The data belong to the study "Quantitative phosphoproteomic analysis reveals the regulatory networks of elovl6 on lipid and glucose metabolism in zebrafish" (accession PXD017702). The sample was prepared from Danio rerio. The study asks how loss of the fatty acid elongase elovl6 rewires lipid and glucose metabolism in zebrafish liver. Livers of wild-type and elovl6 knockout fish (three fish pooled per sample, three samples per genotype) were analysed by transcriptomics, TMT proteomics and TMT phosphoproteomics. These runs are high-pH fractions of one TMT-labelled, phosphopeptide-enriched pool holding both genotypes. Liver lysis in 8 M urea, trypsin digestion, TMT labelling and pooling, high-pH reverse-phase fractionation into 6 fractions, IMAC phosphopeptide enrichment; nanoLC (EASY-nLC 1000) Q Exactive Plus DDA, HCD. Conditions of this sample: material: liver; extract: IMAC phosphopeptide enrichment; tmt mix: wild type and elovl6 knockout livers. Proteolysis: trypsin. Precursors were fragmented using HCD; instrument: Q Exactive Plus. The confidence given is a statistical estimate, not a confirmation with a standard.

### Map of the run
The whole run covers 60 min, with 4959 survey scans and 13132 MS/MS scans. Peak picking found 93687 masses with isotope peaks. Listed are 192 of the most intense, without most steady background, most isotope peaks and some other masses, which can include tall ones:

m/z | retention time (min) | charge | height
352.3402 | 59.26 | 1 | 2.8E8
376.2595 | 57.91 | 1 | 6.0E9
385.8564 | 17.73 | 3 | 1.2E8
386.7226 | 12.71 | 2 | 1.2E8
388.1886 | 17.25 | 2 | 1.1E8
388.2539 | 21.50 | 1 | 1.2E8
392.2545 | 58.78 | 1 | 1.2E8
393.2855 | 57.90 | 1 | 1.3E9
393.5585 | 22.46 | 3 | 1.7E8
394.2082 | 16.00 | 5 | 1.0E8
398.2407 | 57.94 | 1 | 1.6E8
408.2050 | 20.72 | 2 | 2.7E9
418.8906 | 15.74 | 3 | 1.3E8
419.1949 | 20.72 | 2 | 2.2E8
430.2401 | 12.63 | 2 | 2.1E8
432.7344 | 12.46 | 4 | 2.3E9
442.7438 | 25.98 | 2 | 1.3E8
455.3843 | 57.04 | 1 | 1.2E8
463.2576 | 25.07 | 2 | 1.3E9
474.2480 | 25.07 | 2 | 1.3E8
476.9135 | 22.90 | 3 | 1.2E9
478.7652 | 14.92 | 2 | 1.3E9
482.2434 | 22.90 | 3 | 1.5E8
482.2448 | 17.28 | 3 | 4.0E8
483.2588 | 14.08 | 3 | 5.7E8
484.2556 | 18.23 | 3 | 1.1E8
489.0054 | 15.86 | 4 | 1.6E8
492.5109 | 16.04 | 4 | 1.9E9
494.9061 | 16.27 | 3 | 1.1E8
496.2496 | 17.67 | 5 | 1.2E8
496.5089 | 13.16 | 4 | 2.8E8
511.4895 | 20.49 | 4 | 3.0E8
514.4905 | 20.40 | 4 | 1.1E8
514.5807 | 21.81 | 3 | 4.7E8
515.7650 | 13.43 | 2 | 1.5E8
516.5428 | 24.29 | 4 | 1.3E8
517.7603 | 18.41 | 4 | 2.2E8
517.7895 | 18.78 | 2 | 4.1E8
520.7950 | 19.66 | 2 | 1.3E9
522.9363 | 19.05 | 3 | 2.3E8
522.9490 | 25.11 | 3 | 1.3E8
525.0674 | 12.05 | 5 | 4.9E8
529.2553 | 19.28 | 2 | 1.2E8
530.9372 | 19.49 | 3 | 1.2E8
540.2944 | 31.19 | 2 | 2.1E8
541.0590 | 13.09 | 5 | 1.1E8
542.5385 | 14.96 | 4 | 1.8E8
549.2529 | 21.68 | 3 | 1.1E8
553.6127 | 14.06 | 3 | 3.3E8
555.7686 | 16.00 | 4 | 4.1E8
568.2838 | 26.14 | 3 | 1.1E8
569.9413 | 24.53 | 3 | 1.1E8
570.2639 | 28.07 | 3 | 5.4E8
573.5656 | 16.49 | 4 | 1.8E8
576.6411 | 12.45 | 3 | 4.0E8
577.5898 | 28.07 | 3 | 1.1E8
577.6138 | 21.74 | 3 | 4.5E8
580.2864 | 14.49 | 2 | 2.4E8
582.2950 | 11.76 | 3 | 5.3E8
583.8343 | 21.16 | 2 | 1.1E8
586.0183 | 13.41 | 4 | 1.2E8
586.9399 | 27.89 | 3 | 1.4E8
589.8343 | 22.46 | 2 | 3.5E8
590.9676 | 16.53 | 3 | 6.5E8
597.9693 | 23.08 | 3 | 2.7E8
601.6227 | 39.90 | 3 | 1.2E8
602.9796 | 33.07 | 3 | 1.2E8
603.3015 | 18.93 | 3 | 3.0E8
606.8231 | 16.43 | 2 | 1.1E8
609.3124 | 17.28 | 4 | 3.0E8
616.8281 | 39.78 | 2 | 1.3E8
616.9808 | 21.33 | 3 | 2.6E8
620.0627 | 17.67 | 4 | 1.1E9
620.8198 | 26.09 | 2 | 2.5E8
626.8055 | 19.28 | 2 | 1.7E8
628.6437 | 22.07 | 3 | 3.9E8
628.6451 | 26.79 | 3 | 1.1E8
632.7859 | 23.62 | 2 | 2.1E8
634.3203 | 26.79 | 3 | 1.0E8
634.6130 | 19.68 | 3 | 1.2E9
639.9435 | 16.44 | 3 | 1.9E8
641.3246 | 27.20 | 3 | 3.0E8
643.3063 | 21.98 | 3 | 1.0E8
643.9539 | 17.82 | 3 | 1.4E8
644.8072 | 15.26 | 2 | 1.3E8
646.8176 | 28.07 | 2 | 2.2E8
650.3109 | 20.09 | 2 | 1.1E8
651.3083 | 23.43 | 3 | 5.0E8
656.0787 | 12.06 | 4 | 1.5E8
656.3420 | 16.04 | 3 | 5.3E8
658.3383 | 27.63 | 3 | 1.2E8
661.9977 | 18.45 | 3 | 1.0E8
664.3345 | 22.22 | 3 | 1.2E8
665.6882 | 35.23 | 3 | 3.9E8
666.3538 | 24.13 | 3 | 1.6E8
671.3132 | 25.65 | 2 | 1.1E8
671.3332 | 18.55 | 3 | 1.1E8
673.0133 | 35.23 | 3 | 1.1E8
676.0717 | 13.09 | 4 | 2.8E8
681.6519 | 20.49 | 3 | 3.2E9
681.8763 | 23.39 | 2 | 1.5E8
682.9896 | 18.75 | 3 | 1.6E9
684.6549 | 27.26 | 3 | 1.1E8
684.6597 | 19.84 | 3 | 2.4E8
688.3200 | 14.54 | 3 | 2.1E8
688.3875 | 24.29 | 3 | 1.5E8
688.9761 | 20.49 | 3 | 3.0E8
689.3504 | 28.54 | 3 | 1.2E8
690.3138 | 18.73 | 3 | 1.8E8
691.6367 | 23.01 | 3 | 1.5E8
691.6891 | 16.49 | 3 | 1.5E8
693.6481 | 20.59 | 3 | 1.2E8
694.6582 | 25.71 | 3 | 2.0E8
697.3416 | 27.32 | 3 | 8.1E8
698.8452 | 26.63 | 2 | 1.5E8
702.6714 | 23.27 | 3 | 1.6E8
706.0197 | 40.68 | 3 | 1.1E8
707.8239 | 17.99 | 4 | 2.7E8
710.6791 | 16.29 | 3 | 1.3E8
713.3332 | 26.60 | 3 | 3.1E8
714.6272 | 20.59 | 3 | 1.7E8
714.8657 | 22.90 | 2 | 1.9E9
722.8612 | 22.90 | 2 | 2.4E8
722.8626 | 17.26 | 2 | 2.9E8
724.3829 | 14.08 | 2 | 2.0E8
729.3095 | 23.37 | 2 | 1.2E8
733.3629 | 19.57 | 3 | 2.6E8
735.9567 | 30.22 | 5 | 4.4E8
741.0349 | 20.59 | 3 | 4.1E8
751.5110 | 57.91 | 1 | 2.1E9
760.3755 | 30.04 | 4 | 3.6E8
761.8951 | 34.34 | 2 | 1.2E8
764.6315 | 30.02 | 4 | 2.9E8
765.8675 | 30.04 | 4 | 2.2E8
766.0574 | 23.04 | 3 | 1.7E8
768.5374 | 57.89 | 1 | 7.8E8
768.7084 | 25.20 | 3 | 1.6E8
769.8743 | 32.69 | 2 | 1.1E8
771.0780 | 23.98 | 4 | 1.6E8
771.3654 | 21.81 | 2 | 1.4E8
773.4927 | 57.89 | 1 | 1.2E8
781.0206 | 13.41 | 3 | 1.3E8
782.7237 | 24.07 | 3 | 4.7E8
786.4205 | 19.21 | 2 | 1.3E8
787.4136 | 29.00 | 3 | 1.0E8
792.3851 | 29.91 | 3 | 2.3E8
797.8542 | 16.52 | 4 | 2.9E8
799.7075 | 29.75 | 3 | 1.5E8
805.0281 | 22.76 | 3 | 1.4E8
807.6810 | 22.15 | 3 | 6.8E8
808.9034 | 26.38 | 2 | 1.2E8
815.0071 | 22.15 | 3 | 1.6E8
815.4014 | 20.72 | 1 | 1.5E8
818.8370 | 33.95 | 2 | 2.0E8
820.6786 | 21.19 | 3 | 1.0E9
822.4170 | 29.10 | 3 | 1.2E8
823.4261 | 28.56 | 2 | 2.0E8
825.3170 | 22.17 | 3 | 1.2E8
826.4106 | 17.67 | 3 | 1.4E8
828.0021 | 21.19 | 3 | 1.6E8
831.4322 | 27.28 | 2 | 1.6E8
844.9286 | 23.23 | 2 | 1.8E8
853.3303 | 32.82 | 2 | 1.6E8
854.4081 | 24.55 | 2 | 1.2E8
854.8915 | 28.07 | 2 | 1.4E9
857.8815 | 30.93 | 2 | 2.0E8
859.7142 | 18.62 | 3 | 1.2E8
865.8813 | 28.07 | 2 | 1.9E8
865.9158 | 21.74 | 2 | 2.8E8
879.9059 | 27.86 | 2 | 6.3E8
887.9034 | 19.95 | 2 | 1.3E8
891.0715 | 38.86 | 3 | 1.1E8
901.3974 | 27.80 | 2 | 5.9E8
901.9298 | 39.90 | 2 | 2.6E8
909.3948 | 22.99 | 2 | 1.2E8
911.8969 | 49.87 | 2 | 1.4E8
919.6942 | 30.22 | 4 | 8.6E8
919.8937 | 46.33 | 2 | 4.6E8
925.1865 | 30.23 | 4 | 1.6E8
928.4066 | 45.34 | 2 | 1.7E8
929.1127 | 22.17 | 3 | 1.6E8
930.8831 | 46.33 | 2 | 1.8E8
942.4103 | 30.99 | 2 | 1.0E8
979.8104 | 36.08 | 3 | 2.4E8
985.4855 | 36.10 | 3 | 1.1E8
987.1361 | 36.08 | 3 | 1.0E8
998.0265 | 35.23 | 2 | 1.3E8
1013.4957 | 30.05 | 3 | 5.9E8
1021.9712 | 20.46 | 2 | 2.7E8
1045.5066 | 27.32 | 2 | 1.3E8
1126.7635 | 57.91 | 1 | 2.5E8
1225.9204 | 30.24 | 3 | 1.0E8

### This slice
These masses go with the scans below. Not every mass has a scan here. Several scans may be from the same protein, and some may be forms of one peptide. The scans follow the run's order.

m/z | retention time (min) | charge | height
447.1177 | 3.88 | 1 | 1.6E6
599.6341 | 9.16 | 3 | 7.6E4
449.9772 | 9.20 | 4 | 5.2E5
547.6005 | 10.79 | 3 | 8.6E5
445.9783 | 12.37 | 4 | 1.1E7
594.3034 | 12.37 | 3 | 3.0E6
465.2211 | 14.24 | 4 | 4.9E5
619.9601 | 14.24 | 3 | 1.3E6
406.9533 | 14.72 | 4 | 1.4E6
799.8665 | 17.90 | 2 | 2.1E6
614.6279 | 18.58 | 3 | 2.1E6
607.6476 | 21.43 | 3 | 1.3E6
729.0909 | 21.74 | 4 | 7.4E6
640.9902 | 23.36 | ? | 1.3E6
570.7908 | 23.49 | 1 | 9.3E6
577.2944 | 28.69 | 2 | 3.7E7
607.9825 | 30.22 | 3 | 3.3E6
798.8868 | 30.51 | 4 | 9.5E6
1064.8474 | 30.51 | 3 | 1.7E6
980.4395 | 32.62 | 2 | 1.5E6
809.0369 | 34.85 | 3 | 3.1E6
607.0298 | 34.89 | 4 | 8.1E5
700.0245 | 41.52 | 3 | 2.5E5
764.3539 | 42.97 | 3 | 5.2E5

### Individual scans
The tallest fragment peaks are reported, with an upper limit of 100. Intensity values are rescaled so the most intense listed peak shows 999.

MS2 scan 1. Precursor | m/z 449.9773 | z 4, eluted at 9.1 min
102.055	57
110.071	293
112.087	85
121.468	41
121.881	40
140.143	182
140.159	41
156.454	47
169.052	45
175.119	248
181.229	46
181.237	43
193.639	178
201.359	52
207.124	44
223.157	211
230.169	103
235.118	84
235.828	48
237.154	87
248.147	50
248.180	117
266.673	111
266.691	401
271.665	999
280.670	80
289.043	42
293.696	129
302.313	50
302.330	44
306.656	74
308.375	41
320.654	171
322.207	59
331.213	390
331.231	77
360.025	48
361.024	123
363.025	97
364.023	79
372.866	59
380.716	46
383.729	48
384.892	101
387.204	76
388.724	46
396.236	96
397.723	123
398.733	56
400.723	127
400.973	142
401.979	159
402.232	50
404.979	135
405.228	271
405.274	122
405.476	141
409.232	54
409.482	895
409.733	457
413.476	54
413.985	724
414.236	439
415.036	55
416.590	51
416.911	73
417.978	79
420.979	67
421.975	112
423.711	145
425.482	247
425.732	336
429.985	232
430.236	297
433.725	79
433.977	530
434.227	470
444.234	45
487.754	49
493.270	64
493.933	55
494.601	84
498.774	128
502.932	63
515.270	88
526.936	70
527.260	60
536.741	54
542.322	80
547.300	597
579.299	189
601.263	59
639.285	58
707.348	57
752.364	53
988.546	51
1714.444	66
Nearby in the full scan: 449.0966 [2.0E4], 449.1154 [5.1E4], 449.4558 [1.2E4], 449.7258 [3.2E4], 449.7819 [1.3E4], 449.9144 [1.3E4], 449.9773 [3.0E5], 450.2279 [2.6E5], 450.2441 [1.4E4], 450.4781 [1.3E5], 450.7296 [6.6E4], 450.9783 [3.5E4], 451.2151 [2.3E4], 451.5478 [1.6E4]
Proposed peptide: [+229.1629]-RSS[+79.9663]PHM[+15.9949]DEK[+229.1629]R - good, 95%
Assigned peaks:
mz,ion
175.119,y1+
266.691,y2++
331.213,y3++
388.724,y4++
579.299,y7++
193.639,b1++
237.154,b2++
320.654,b3++
322.207,y3-H2O++
547.300,y7-CH4SO++
542.322,b3-H3PO4+
271.665,b3-H3PO4++
425.482,precursor-H3PO4++++
433.977,precursor-CH4SO++++
102.055,imm(E)
110.071,imm(H)
112.087,imm(R-NH3)
230.169,intact tag
425.732,precursor-H3PO4++++ isotope
434.227,precursor-CH4SO++++ isotope

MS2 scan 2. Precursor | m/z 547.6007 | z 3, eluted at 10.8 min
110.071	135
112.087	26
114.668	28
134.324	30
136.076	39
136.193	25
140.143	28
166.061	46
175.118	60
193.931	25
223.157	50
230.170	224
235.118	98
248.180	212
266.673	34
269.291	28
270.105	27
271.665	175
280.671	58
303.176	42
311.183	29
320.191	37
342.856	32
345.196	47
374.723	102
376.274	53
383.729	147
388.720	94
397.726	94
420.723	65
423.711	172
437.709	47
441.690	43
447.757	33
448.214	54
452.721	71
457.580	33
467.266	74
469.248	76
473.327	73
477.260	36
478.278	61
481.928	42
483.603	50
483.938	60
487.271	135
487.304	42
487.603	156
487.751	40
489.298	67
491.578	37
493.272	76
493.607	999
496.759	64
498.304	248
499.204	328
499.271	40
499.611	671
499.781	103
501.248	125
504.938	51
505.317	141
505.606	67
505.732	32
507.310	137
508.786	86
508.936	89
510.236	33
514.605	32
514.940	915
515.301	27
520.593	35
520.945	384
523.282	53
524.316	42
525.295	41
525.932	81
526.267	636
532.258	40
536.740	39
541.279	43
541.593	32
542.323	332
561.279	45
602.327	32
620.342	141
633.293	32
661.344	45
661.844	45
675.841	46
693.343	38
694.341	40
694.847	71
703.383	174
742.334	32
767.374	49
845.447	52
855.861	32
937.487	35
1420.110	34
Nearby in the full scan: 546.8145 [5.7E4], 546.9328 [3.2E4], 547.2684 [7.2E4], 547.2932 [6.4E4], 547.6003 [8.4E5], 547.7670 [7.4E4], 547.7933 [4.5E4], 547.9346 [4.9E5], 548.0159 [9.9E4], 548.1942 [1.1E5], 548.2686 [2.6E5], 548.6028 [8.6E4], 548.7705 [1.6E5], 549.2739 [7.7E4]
Proposed peptide: [+229.1629]-RSS[+79.9663]PHM[+15.9949]DEK[+229.1629] - fair, 80%; or [+229.1629]-RS[+79.9663]SPHM[+15.9949]DEK[+229.1629] - speculative, 20%
Assigned peaks under the best match:
mz,ion
376.274,y1+
505.317,y2+
620.342,y3+
767.374,y4+
452.721,y5++
501.248,y6++
437.709,b5++
487.304,y2-H2O+
602.327,y3-H2O+
703.383,y4-CH4SO+
420.723,y5-CH4SO++
937.487,y6-CH4SO+
469.248,y6-CH4SO++
542.323,b3-H3PO4+
271.665,b3-H3PO4++
320.191,b4-H3PO4++
388.720,b5-H3PO4++
514.940,precursor-H3PO4+++
526.267,precursor-CH4SO+++
541.593,precursor-H2O+++
110.071,imm(H)
112.087,imm(R-NH3)
230.170,intact tag

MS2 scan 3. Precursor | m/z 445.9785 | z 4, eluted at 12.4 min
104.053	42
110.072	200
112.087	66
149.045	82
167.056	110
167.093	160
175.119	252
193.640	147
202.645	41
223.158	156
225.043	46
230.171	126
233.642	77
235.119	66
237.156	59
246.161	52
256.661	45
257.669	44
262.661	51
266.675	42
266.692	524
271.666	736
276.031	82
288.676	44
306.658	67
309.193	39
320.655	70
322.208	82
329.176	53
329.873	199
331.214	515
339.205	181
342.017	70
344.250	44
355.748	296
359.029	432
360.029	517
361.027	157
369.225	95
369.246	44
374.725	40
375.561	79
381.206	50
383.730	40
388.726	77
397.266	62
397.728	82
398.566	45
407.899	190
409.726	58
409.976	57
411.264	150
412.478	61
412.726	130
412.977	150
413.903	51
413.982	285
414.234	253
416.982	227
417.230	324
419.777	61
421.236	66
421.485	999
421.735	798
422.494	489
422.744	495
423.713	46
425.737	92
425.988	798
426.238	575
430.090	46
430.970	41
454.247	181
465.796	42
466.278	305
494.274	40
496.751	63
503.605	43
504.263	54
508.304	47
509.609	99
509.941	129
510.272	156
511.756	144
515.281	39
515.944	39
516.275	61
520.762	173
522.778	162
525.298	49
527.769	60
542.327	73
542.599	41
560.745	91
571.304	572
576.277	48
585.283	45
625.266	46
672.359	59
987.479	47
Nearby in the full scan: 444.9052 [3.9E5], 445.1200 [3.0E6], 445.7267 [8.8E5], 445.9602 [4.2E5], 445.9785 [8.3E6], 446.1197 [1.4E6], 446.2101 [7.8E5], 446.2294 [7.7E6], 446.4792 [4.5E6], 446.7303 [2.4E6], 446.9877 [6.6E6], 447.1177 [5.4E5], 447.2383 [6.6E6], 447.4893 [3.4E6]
Against scan 1, the neutral mass is about 16.00 Da lighter. Recurring here: scan 1's b1++, b2++, b3++, y1+, y2++, y3++ and y4++. Shifted by that mass, divided by the ion's charge: scan 1's y7++ to 571.304.
Proposed peptide: [+229.1629]-RSS[+79.9663]PHMDEK[+229.1629]R - good, 95%; or [+229.1629]-RS[+79.9663]SPHMDEK[+229.1629]R - speculative, 5%
Assigned peaks under the best match:
mz,ion
175.119,y1+
266.692,y2++
331.214,y3++
388.726,y4++
454.247,y5++
522.778,y6++
571.304,y7++
381.206,y7+++
193.640,b1++
237.156,b2++
320.655,b3++
560.745,b7++
625.266,b8++
322.208,y3-H2O++
542.327,b3-H3PO4+
271.666,b3-H3PO4++
511.756,b7-H3PO4++
576.277,b8-H3PO4++
421.485,precursor-H3PO4++++
104.053,imm(M)
110.072,imm(H)
112.087,imm(R-NH3)
230.171,intact tag
421.735,precursor-H3PO4++++ isotope

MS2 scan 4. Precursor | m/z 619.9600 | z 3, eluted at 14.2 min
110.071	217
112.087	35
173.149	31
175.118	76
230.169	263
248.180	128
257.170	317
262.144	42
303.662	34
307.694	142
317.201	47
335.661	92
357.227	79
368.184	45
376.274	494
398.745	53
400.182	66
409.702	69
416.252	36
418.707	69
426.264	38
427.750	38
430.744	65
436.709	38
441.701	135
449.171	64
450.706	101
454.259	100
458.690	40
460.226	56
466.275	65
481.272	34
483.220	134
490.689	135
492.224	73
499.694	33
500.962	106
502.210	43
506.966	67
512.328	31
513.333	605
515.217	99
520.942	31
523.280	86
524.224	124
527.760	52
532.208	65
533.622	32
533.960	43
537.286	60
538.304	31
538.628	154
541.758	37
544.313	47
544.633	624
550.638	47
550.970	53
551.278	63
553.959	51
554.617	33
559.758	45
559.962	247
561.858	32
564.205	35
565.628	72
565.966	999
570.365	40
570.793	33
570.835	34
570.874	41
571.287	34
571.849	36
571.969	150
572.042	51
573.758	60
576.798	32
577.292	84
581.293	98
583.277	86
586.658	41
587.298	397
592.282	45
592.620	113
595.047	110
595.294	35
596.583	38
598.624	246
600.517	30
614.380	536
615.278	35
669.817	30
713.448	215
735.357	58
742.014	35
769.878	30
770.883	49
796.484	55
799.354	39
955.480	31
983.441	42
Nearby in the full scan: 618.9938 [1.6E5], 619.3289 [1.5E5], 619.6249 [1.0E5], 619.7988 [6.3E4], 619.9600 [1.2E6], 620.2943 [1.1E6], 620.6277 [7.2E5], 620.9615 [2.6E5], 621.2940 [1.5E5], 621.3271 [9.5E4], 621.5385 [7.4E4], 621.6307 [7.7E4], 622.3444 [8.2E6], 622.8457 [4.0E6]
Proposed peptide: [+229.1629]-SHS[+79.9663]M[+15.9949]ETM[+15.9949]VTHK[+229.1629] - firm, 98%
Assigned peaks:
mz,ion
376.274,y1+
513.333,y2+
257.170,y2++
614.380,y3+
307.694,y3++
713.448,y4+
357.227,y4++
430.744,y5++
481.272,y6++
317.201,b1+
454.259,b2+
449.171,b5++
499.694,b6++
796.484,y5-CH4SO+
398.745,y5-CH4SO++
523.280,b3-H3PO4+
262.144,b3-H3PO4++
335.661,b4-H3PO4++
799.354,b5-H3PO4+
400.182,b5-H3PO4++
450.706,b6-H3PO4++
490.689,b6-H2O++
524.224,b7-H3PO4++
564.205,b7-H2O++
573.758,b8-H3PO4++
426.264,a2+
587.298,precursor-H3PO4+++
598.624,precursor-CH4SO+++
110.071,imm(H)
230.169,intact tag

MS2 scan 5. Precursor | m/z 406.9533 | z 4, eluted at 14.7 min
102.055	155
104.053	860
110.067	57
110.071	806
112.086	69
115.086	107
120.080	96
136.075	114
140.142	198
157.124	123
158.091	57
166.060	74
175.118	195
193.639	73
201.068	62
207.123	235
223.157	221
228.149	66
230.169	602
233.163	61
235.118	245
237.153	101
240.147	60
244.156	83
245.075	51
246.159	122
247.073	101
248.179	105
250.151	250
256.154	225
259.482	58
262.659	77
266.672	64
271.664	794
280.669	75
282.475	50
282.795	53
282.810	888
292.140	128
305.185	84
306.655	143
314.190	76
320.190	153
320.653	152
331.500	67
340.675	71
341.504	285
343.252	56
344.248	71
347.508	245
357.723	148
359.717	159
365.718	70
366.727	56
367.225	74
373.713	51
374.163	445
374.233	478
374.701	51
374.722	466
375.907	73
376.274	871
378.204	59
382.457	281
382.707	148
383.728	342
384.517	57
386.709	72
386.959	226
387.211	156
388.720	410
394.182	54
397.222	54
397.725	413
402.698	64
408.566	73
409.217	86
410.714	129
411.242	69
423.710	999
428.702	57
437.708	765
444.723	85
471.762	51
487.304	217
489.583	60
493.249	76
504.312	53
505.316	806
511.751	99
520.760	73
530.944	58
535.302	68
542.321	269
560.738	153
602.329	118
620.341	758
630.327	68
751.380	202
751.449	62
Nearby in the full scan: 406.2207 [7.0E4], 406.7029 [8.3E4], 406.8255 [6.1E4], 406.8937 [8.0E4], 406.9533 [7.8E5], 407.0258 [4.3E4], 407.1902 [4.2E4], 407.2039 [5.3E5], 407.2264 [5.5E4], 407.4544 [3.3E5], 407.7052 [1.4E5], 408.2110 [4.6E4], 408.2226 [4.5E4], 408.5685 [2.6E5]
Compared with scan 3, this peptide measures about 156.10 Da lighter. Shared peaks include scan 3's b1++, b2++, b3++ and b7++. Moved by the same mass, divided by the ion's charge: scan 3's y6++ to 444.723 (y5++ here), y7++ to 493.249 (y6++ here).
Proposed peptide: [+229.1629]-RSS[+79.9663]PHMDEK[+229.1629] - fair, 80%; or [+229.1629]-RS[+79.9663]SPHMDEK[+229.1629] - speculative, 20%
Assigned peaks under the best match:
mz,ion
376.274,y1+
505.316,y2+
620.341,y3+
751.380,y4+
444.723,y5++
493.249,y6++
193.639,b1++
237.153,b2++
320.653,b3++
437.708,b5++
292.140,b5+++
560.738,b7++
374.163,b7+++
487.304,y2-H2O+
244.156,y2-H2O++
602.329,y3-H2O+
228.149,b2-H2O++
542.321,b3-H3PO4+
271.664,b3-H3PO4++
320.190,b4-H3PO4++
388.720,b5-H3PO4++
428.702,b5-H2O++
511.751,b7-H3PO4++
382.457,precursor-H3PO4++++
402.698,precursor-NH3++++
207.123,internal PH-CO
235.118,internal PH
245.075,internal DE
247.073,internal MD
102.055,imm(E)
104.053,imm(M)
110.071,imm(H)
112.086,imm(R-NH3)
230.169,intact tag
382.707,precursor-H3PO4++++ isotope

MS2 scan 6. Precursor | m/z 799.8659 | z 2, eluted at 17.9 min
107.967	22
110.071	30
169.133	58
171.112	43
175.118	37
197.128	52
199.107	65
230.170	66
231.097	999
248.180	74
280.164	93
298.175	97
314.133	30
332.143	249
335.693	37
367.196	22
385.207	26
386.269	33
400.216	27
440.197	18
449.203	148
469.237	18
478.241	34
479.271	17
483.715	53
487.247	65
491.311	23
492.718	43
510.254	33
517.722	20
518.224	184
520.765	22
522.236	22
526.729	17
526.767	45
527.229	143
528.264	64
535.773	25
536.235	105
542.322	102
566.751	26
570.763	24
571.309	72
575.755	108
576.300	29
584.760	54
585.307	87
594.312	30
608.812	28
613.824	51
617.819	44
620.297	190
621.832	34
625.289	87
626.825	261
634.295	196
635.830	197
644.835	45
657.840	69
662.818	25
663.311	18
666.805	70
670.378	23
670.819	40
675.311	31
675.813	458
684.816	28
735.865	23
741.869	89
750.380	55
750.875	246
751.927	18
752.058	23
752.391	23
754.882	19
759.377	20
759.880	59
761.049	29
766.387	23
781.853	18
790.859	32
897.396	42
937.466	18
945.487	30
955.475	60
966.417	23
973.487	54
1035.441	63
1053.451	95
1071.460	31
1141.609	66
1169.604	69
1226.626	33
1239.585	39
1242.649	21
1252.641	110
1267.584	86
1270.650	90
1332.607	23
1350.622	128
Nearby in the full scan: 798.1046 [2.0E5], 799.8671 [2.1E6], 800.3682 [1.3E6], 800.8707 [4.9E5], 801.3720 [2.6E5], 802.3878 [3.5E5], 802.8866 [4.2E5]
Proposed peptide: [+229.1629]-RSS[+79.9663]QESSPVTPD - tentative, 55%; or [+229.1629]-RS[+79.9663]SQESSPVTPD - tentative, 40%
Assigned peaks under the best match:
mz,ion
231.097,y2+
332.143,y3+
528.264,y5+
386.269,b1+
897.396,b5+
492.718,b6++
1071.460,b7+
536.235,b7++
584.760,b8++
1267.584,b9+
634.295,b9++
684.816,b10++
314.133,y3-H2O+
510.254,y5-H2O+
542.322,b3-H3PO4+
670.378,b4-H3PO4+
966.417,b6-H2O+
483.715,b6-H2O++
973.487,b7-H3PO4+
1053.451,b7-H2O+
487.247,b7-H3PO4++
527.229,b7-H2O++
535.773,b8-H3PO4++
575.755,b8-H2O++
1169.604,b9-H3PO4+
585.307,b9-H3PO4++
625.289,b9-H2O++
1270.650,b10-H3PO4+
1350.622,b10-H2O+
635.830,b10-H3PO4++
675.813,b10-H2O++
1239.585,a9+
750.875,precursor-H3PO4++
790.859,precursor-H2O++
169.133,internal PV-CO
171.112,internal TP-CO
197.128,internal PV
199.107,internal TP
280.164,internal PVT-H2O
298.175,internal PVT
385.207,internal SPVT
230.170,intact tag

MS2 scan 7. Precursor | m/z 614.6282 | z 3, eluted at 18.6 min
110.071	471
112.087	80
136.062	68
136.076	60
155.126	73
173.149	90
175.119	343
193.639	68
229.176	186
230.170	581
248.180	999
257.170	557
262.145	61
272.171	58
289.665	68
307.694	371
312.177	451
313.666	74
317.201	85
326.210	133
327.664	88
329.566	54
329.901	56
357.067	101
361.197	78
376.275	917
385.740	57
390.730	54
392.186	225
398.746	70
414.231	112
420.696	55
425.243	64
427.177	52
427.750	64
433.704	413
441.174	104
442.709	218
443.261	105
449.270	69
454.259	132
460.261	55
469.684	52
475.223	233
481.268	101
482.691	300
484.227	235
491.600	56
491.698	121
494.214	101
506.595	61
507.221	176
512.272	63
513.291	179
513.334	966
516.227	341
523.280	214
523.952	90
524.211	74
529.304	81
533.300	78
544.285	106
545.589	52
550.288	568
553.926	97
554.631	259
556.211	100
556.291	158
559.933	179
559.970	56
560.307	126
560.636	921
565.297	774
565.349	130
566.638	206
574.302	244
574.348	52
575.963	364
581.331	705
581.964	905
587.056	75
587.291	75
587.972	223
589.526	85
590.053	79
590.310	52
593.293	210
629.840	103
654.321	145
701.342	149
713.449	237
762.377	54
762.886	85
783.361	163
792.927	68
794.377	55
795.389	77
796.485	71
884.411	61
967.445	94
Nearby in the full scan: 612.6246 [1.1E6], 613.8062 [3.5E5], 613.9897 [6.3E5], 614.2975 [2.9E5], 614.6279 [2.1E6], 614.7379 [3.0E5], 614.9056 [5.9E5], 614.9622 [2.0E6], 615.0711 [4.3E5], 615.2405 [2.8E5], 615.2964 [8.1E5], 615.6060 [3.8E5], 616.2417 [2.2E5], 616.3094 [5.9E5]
Compared with scan 4, the neutral mass is about 16.00 Da lighter. The peaks in common include that scan's b1+, b2+, y1+, y2+, y2++, y3++, y4+ and y6++. Moved by the same mass, divided by the ion's charge: that scan's b5++ to 441.174, b6++ to 491.698.
Proposed peptide: [+229.1629]-SHS[+79.9663]METM[+15.9949]VTHK[+229.1629] - firm, 98%
Assigned peaks:
mz,ion
376.275,y1+
513.334,y2+
257.170,y2++
307.694,y3++
713.449,y4+
481.268,y6++
317.201,b1+
454.259,b2+
441.174,b5++
491.698,b6++
796.485,y5-CH4SO+
449.270,y6-CH4SO++
523.280,b3-H3PO4+
262.145,b3-H3PO4++
654.321,b4-H3PO4+
327.664,b4-H3PO4++
783.361,b5-H3PO4+
392.186,b5-H3PO4++
884.411,b6-H3PO4+
442.709,b6-H3PO4++
482.691,b6-H2O++
516.227,b7-H3PO4++
556.211,b7-H2O++
581.964,precursor-H3PO4+++
593.293,precursor-CH4SO+++
110.071,imm(H)
230.170,intact tag

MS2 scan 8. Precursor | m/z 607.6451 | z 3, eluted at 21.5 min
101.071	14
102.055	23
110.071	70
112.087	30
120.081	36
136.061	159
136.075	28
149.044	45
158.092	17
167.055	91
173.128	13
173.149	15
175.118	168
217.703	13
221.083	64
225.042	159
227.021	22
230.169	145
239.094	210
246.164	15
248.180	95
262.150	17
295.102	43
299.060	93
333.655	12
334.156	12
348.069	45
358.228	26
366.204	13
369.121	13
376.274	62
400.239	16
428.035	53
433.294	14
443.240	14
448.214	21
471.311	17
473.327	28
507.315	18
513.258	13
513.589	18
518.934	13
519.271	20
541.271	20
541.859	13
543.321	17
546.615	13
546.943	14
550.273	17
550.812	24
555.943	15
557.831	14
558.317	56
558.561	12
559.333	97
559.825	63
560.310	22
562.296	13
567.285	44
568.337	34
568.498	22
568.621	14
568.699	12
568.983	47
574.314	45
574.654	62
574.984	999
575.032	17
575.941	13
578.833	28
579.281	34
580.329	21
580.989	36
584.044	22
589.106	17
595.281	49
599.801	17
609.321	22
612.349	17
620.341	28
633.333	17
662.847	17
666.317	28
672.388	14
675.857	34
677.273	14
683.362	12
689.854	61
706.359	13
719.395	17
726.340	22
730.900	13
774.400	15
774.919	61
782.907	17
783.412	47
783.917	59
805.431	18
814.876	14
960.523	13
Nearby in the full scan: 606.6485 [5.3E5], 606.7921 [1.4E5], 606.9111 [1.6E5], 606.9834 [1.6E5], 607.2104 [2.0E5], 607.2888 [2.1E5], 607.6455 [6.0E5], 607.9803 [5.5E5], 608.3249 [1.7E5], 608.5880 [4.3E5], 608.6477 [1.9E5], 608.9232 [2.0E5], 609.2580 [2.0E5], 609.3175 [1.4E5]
Proposed peptide: [+229.1629]-QLSNQTVRPPS[+79.9663]ER - tentative, 50%; or something unlisted - tentative, 50%
Assigned peaks:
mz,ion
175.118,y1+
358.228,b1+
471.311,b2+
672.388,b4+
578.833,b8++
158.092,y1-NH3+
567.285,y5-H3PO4+
683.362,y12-H3PO4++
783.412,b5-NH3+
774.919,b12-H3PO4++
574.984,precursor-H3PO4+++
101.071,imm(Q)
102.055,imm(E)
112.087,imm(R-NH3)
230.169,intact tag

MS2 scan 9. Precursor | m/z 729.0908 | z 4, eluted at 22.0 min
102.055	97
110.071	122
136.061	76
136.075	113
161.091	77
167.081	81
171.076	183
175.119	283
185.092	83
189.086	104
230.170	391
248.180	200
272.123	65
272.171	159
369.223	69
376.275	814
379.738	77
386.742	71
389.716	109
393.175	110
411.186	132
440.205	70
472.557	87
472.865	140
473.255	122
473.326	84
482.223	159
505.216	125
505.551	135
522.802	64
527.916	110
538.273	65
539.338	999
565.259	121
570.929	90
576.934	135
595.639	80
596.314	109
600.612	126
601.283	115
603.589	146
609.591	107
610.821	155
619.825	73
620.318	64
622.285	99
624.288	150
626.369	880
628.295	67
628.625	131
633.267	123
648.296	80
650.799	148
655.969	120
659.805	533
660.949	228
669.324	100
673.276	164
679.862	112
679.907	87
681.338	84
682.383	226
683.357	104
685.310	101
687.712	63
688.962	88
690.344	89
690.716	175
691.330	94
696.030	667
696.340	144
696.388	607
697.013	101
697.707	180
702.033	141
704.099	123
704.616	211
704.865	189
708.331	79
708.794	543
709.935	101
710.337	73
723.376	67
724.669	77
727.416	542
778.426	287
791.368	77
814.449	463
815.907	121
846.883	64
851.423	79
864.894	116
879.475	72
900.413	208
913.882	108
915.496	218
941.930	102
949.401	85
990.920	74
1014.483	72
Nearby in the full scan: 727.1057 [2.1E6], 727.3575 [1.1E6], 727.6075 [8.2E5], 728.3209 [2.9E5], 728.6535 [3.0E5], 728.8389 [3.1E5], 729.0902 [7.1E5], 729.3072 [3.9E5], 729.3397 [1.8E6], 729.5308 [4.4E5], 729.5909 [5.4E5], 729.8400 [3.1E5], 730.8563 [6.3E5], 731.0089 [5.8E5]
Proposed peptide: [+229.1629]-SS[+79.9663]SVRS[+79.9663]THNAPPSEATTSTSYK[+229.1629] - speculative, 20%; or [+229.1629]-SSS[+79.9663]VRS[+79.9663]THNAPPSEATTSTSYK[+229.1629] - speculative, 15%; or [+229.1629]-S[+79.9663]SSVRS[+79.9663]THNAPPSEATTSTSYK[+229.1629] - speculative, 15%; or [+229.1629]-SS[+79.9663]SVRST[+79.9663]HNAPPSEATTSTSYK[+229.1629] - speculative, 10%; or something unlisted - tentative, 40%
Assigned peaks under the best match:
mz,ion
376.275,y1+
539.338,y2+
626.369,y3+
727.416,y4+
814.449,y5+
915.496,y6+
673.276,b9++
708.794,b10++
472.865,b10+++
505.216,b11+++
913.882,b14++
609.591,b14+++
949.401,b15++
633.267,b15+++
473.255,b3-H3PO4+
624.288,b9-H3PO4++
659.805,b10-H3PO4++
708.331,b11-H3PO4++
864.894,b14-H3PO4++
900.413,b15-H3PO4++
990.920,b16-H2O++
161.091,internal TS-CO
167.081,internal PS-H2O
171.076,internal TS-H2O
185.092,internal PS
189.086,internal TS
411.186,internal PPSE
482.223,internal PPSEA
102.055,imm(E)
110.071,imm(H)
136.075,imm(Y)
230.170,intact tag
505.551,b11+++ isotope

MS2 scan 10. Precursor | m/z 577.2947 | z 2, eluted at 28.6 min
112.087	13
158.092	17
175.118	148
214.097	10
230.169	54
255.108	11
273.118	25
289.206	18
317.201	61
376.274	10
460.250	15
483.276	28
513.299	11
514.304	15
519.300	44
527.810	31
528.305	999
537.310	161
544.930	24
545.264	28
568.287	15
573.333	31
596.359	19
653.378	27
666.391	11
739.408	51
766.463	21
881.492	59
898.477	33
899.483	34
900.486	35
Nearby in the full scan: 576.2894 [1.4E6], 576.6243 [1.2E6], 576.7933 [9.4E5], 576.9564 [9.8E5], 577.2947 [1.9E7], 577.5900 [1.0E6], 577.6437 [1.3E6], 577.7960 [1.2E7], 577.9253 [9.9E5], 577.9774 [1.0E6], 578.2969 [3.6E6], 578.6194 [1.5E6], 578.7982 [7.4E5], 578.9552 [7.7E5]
Proposed peptide: [+229.1629]-SPS[+79.9663]LGLDR - good, 95%
Assigned peaks:
mz,ion
175.118,y1+
460.250,y4+
573.333,y5+
317.201,b1+
158.092,y1-NH3+
273.118,y2-NH3+
739.408,y7-H3PO4+
483.276,b3-H3PO4+
596.359,b4-H3PO4+
653.378,b5-H3PO4+
766.463,b6-H3PO4+
881.492,b7-H3PO4+
289.206,a1+
528.305,precursor-H3PO4++
568.287,precursor-H2O++
112.087,imm(R-NH3)
230.169,intact tag

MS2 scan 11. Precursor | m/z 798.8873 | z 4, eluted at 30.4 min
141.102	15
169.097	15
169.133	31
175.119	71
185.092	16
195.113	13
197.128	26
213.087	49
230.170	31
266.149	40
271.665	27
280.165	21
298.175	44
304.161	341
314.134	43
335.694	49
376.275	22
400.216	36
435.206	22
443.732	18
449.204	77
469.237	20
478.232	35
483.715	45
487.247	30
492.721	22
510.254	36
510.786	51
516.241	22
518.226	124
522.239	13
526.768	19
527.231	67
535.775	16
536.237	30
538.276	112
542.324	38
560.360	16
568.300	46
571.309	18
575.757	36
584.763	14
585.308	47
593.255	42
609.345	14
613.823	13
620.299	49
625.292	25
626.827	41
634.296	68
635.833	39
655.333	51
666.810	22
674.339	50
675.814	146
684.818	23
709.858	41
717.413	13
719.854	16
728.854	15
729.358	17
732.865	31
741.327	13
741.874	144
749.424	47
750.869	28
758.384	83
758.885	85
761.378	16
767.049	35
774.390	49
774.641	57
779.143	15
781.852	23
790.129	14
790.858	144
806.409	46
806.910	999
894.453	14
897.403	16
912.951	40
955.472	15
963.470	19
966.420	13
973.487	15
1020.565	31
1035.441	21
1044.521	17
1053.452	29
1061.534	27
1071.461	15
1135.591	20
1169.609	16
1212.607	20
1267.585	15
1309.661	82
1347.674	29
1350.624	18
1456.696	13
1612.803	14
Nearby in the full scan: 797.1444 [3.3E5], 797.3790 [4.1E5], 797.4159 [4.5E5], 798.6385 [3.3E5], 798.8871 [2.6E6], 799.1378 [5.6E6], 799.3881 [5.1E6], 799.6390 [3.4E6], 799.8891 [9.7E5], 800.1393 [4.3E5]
Proposed peptide: [+229.1629]-RSS[+79.9663]QESSPVTPDPPAPDDK[+229.1629]FPDER - tentative, 50%; or [+229.1629]-RS[+79.9663]SQESSPVTPDPPAPDDK[+229.1629]FPDER - tentative, 50%
Assigned peaks under the best match:
mz,ion
175.119,y1+
304.161,y2+
516.241,y4+
1020.565,y6+
510.786,y6++
1135.591,y7+
568.300,y7++
1347.674,y9+
674.339,y9++
709.858,y10++
758.384,y11++
1612.803,y12+
806.910,y12++
538.276,y12+++
912.951,y14++
963.470,y15++
1061.534,y17++
897.403,b5+
449.204,b5++
492.721,b6++
1071.461,b7+
536.237,b7++
584.763,b8++
1267.585,b9+
634.296,b9++
684.818,b10++
790.858,b12++
542.324,b3-H3PO4+
271.665,b3-H3PO4++
335.694,b4-H3PO4++
400.216,b5-H3PO4++
966.420,b6-H2O+
443.732,b6-H3PO4++
483.715,b6-H2O++
973.487,b7-H3PO4+
1053.452,b7-H2O+
487.247,b7-H3PO4++
527.231,b7-H2O++
535.775,b8-H3PO4++
575.757,b8-H2O++
1169.609,b9-H3PO4+
585.308,b9-H3PO4++
625.292,b9-H2O++
1350.624,b10-H2O+
635.833,b10-H3PO4++
675.814,b10-H2O++
741.874,b12-H3PO4++
781.852,b12-H2O++
774.390,precursor-H3PO4++++
141.102,internal PA-CO
169.097,internal PA
169.133,internal PV-CO
185.092,internal SP
195.113,internal PP
197.128,internal PV
213.087,internal PD
266.149,internal PPA
280.165,internal PVT-H2O
298.175,internal PVT
314.134,internal TPD
478.232,internal PDPPA
510.254,internal PVTPD
593.255,internal PPAPDD
717.413,internal DK[+229.1629]FP
230.170,intact tag
758.885,y11++ isotope
774.641,precursor-H3PO4++++ isotope

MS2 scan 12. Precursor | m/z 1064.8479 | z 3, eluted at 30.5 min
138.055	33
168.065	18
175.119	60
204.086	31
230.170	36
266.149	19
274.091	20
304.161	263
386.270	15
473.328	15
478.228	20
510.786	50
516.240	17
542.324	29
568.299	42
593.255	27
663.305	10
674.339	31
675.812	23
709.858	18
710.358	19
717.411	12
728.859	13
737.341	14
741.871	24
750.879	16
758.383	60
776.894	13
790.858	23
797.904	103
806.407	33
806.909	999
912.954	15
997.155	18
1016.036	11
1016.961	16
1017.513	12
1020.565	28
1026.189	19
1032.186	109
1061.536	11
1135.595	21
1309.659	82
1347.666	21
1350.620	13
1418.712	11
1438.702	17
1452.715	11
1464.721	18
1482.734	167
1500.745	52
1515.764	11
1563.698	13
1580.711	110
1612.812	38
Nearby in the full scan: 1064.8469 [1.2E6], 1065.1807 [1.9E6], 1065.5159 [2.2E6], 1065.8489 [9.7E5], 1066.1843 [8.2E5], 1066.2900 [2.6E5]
Proposed peptide: [+229.1629]-RSSQESS[+79.9663]PVTPDPPAPDDK[+229.1629]FPDER - tentative, 45%; or [+229.1629]-RSS[+79.9663]QESSPVTPDPPAPDDK[+229.1629]FPDER - speculative, 20%; or [+229.1629]-RS[+79.9663]SQESSPVTPDPPAPDDK[+229.1629]FPDER - speculative, 20%; or [+229.1629]-RSSQES[+79.9663]SPVTPDPPAPDDK[+229.1629]FPDER - speculative, 10%
Assigned peaks under the best match:
mz,ion
175.119,y1+
304.161,y2+
516.240,y4+
663.305,y5+
1020.565,y6+
510.786,y6++
1135.595,y7+
568.299,y7++
1347.666,y9+
674.339,y9++
1418.712,y10+
709.858,y10++
1515.764,y11+
758.383,y11++
1612.812,y12+
806.909,y12++
912.954,y14++
1061.536,y17++
386.270,b1+
1580.711,b12+
790.858,b12++
797.904,y12-H2O++
542.324,b3-H2O+
1350.620,b10-H2O+
675.812,b10-H2O++
1482.734,b12-H3PO4+
1563.698,b12-NH3+
741.871,b12-H3PO4++
1032.186,precursor-H3PO4+++
266.149,internal PPA
478.228,internal PDPPA
593.255,internal PPAPDD
717.411,internal DK[+229.1629]FP
230.170,intact tag
710.358,y10++ isotope

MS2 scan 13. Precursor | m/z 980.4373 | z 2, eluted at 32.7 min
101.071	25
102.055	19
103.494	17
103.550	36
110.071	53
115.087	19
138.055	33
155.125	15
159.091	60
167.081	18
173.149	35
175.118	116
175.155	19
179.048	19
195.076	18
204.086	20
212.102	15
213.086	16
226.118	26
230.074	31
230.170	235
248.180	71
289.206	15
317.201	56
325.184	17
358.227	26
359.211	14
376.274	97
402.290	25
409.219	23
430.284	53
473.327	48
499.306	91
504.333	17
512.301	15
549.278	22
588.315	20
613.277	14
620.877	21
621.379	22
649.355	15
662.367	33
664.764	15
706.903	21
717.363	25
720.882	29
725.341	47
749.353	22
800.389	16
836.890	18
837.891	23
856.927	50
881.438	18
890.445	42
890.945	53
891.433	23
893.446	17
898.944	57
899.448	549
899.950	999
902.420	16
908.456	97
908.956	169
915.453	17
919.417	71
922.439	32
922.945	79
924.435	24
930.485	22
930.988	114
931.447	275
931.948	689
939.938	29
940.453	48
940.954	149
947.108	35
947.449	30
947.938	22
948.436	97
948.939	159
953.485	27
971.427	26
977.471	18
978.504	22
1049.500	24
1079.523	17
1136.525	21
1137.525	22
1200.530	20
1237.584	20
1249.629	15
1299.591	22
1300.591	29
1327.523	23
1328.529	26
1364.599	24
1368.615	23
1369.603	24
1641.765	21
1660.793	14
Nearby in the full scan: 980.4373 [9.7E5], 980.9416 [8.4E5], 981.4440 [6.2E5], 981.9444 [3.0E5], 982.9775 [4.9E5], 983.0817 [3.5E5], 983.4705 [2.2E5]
Proposed peptide: [+229.1629]-SLS[+79.9663]YSSAAAAEM[+15.9949]QYR - fair, 75%; or something unlisted - speculative, 25%
Assigned peaks:
mz,ion
175.118,y1+
613.277,y4+
1200.530,y11+
317.201,b1+
430.284,b2+
549.278,y4-CH4SO+
749.353,y6-CH4SO+
891.433,y8-CH4SO+
1049.500,y10-CH4SO+
1136.525,y11-CH4SO+
1299.591,y12-CH4SO+
499.306,b3-H3PO4+
662.367,b4-H3PO4+
978.504,b8-H3PO4+
1249.629,b11-H3PO4+
289.206,a1+
402.290,a2+
931.447,precursor-H3PO4++
948.436,precursor-CH4SO++
971.427,precursor-H2O++
101.071,imm(Q)
102.055,imm(E)
230.170,intact tag
948.939,precursor-CH4SO++ isotope
1137.525,y11-CH4SO+ isotope
1300.591,y12-CH4SO+ isotope

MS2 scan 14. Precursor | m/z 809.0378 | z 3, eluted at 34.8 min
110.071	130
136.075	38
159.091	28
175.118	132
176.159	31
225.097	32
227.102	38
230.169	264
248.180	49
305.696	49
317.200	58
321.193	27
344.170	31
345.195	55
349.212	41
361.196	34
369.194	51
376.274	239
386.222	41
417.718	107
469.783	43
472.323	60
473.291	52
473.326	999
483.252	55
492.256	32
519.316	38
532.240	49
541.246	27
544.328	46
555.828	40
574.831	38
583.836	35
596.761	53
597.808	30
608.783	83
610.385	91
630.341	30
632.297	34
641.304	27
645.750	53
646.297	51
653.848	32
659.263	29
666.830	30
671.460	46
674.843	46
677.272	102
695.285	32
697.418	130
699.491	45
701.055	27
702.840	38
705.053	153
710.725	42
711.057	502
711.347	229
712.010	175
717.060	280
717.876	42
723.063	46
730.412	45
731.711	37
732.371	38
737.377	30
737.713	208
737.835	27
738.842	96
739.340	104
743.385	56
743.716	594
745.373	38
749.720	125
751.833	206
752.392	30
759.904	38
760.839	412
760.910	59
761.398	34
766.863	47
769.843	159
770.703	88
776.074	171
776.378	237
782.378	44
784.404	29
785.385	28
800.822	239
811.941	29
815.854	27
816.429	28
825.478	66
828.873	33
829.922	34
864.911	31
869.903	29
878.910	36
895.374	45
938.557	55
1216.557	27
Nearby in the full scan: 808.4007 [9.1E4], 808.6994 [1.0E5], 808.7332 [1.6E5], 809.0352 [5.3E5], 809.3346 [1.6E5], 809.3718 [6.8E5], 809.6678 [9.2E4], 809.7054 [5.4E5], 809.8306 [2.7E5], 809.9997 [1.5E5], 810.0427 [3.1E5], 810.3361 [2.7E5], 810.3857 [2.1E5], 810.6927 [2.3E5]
Proposed peptide: [+229.1629]-SS[+79.9663]S[+79.9663]RGS[+79.9663]LDEVLQSHPK[+229.1629] - good, 90%
Assigned peaks:
mz,ion
376.274,y1+
473.326,y2+
610.385,y3+
305.696,y3++
697.418,y4+
349.212,y4++
825.478,y5+
938.557,y6+
469.783,y6++
519.316,y7++
583.836,y8++
317.200,b1+
574.831,y8-H2O++
760.910,y12-H3PO4++
386.222,b2-H3PO4+
645.750,b9-H3PO4++
695.285,b10-H3PO4++
815.854,b12-H3PO4++
776.378,precursor-H3PO4+++
110.071,imm(H)
230.169,intact tag

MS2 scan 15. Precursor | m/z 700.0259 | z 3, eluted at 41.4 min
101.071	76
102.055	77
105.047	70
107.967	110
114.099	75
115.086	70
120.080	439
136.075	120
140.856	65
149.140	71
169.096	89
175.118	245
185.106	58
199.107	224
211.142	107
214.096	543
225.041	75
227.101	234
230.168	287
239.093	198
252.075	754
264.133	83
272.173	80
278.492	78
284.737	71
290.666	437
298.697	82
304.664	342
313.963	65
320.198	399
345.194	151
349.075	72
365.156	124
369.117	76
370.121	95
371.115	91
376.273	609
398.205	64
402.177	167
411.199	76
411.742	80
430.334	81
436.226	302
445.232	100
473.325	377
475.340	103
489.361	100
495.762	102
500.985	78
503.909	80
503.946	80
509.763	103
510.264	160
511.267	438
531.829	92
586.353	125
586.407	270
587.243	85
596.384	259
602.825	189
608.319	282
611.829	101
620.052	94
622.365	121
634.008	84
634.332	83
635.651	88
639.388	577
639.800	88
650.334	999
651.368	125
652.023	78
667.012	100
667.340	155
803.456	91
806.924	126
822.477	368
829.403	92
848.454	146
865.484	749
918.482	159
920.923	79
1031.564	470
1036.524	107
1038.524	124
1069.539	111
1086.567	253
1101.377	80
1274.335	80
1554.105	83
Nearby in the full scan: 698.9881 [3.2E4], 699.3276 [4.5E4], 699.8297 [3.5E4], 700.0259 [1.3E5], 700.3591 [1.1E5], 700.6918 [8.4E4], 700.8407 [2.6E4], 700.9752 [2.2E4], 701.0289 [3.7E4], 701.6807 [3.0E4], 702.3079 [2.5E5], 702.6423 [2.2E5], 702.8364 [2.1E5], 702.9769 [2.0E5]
Proposed peptide: no peptide assigned

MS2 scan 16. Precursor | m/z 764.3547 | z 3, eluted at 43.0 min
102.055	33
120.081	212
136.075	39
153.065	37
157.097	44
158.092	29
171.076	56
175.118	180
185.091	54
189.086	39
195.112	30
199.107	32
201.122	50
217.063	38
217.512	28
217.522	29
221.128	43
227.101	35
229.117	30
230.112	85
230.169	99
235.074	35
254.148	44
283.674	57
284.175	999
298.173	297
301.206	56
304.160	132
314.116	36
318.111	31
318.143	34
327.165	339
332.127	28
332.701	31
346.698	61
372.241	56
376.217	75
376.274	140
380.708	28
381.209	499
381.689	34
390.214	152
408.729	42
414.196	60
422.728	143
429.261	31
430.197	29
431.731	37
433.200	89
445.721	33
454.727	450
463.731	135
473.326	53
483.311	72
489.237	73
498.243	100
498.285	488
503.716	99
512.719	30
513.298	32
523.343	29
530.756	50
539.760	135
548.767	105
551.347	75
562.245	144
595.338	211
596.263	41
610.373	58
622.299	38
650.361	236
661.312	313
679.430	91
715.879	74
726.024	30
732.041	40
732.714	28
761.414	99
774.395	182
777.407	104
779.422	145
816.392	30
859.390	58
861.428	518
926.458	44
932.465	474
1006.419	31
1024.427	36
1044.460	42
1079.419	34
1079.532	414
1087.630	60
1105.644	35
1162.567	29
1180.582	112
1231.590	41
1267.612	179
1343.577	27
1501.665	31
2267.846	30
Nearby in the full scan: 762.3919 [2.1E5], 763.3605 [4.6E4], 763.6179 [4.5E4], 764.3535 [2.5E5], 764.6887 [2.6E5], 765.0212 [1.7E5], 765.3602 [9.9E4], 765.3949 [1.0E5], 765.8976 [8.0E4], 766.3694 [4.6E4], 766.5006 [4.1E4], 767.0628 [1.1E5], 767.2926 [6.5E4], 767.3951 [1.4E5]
Proposed peptide: [+229.1629]-AAGS[+79.9663]PPSM[+15.9949]STFASIVEEER - firm, 99%
Assigned peaks:
mz,ion
175.118,y1+
304.160,y2+
433.200,y3+
562.245,y4+
661.312,y5+
774.395,y6+
861.428,y7+
932.465,y8+
1079.532,y9+
1180.582,y10+
1267.612,y11+
1501.665,y13+
301.206,b1+
372.241,b2+
429.261,b3+
596.263,b4+
1024.427,b8+
158.092,y1-NH3+
1162.567,y10-H2O+
498.285,b4-H3PO4+
595.338,b5-H3PO4+
779.422,b7-H3PO4+
859.390,b7-H2O+
926.458,b8-H3PO4+
1006.419,b8-H2O+
314.116,internal PSM[+15.9949]-H2O
332.127,internal PSM[+15.9949]
102.055,imm(E)
120.081,imm(F)
230.169,intact tag

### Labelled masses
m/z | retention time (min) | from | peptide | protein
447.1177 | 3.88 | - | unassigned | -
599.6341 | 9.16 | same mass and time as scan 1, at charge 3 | [+229.1629]-RSS[+79.9663]PHM[+15.9949]DEK[+229.1629]R | prpf4bb
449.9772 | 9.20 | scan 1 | [+229.1629]-RSS[+79.9663]PHM[+15.9949]DEK[+229.1629]R | prpf4bb
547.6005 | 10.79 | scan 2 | [+229.1629]-RSS[+79.9663]PHM[+15.9949]DEK[+229.1629] (site uncertain) | prpf4bb
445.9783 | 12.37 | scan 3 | [+229.1629]-RSS[+79.9663]PHMDEK[+229.1629]R (site uncertain) | prpf4bb
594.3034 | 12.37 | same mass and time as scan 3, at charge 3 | [+229.1629]-RSS[+79.9663]PHMDEK[+229.1629]R (site uncertain) | prpf4bb
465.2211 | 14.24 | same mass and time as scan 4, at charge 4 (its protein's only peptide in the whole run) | [+229.1629]-SHS[+79.9663]M[+15.9949]ETM[+15.9949]VTHK[+229.1629] | rap1gap2a (rests on one peptide)
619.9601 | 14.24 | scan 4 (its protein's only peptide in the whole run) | [+229.1629]-SHS[+79.9663]M[+15.9949]ETM[+15.9949]VTHK[+229.1629] | rap1gap2a (rests on one peptide)
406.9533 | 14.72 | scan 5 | [+229.1629]-RSS[+79.9663]PHMDEK[+229.1629] (site uncertain) | prpf4bb
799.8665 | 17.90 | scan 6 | [+229.1629]-RSS[+79.9663]QESSPVTPD (site uncertain) | zfyve16
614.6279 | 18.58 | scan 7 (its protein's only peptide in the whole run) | [+229.1629]-SHS[+79.9663]METM[+15.9949]VTHK[+229.1629] | rap1gap2a (rests on one peptide)
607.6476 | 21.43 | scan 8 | [+229.1629]-QLSNQTVRPPS[+79.9663]ER (only a guess) | zfyve16, if the peptide is right
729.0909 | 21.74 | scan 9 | [+229.1629]-SS[+79.9663]SVRS[+79.9663]THNAPPSEATTSTSYK[+229.1629] (only a guess) | zdhhc5a, if the peptide is right
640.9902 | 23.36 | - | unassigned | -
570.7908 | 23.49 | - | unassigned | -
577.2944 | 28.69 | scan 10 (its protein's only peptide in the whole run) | [+229.1629]-SPS[+79.9663]LGLDR | tex2 (rests on one peptide)
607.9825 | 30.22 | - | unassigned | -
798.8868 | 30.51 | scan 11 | [+229.1629]-RSS[+79.9663]QESSPVTPDPPAPDDK[+229.1629]FPDER (site uncertain) | zfyve16
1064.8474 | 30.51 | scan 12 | [+229.1629]-RSSQESS[+79.9663]PVTPDPPAPDDK[+229.1629]FPDER (site uncertain) | zfyve16
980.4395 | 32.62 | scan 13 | [+229.1629]-SLS[+79.9663]YSSAAAAEM[+15.9949]QYR (uncertain) | zdhhc5a, if the peptide is right
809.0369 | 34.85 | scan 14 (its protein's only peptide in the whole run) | [+229.1629]-SS[+79.9663]S[+79.9663]RGS[+79.9663]LDEVLQSHPK[+229.1629] | tex2 (rests on one peptide)
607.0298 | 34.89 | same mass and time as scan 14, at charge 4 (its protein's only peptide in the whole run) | [+229.1629]-SS[+79.9663]S[+79.9663]RGS[+79.9663]LDEVLQSHPK[+229.1629] | tex2 (rests on one peptide)
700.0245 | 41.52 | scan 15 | unassigned | -
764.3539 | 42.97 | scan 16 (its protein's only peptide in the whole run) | [+229.1629]-AAGS[+79.9663]PPSM[+15.9949]STFASIVEEER | ibtk (rests on one peptide)

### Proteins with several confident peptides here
- Scans 1, 2, 3 and 5: 2 peptides of Serine/threonine-protein kinase PRP4 homolog (prpf4bb, A0AB32TIC0). These scans cover residues 295-304 of its 1010 residues.
- Scans 6, 11 and 12: 2 peptides of Zinc finger FYVE domain-containing protein 16 isoform X1 (zfyve16, A0AC58GL23). These scans cover residues 790-813 of its 1384 residues. Scan 8 may belong here too.
- Scans 10 and 14: 2 peptides of Testis-expressed protein 2 isoform X1 (tex2, A0AC58IZU5). These scans cover residues 361-368 and 695-710 of its 1070 residues.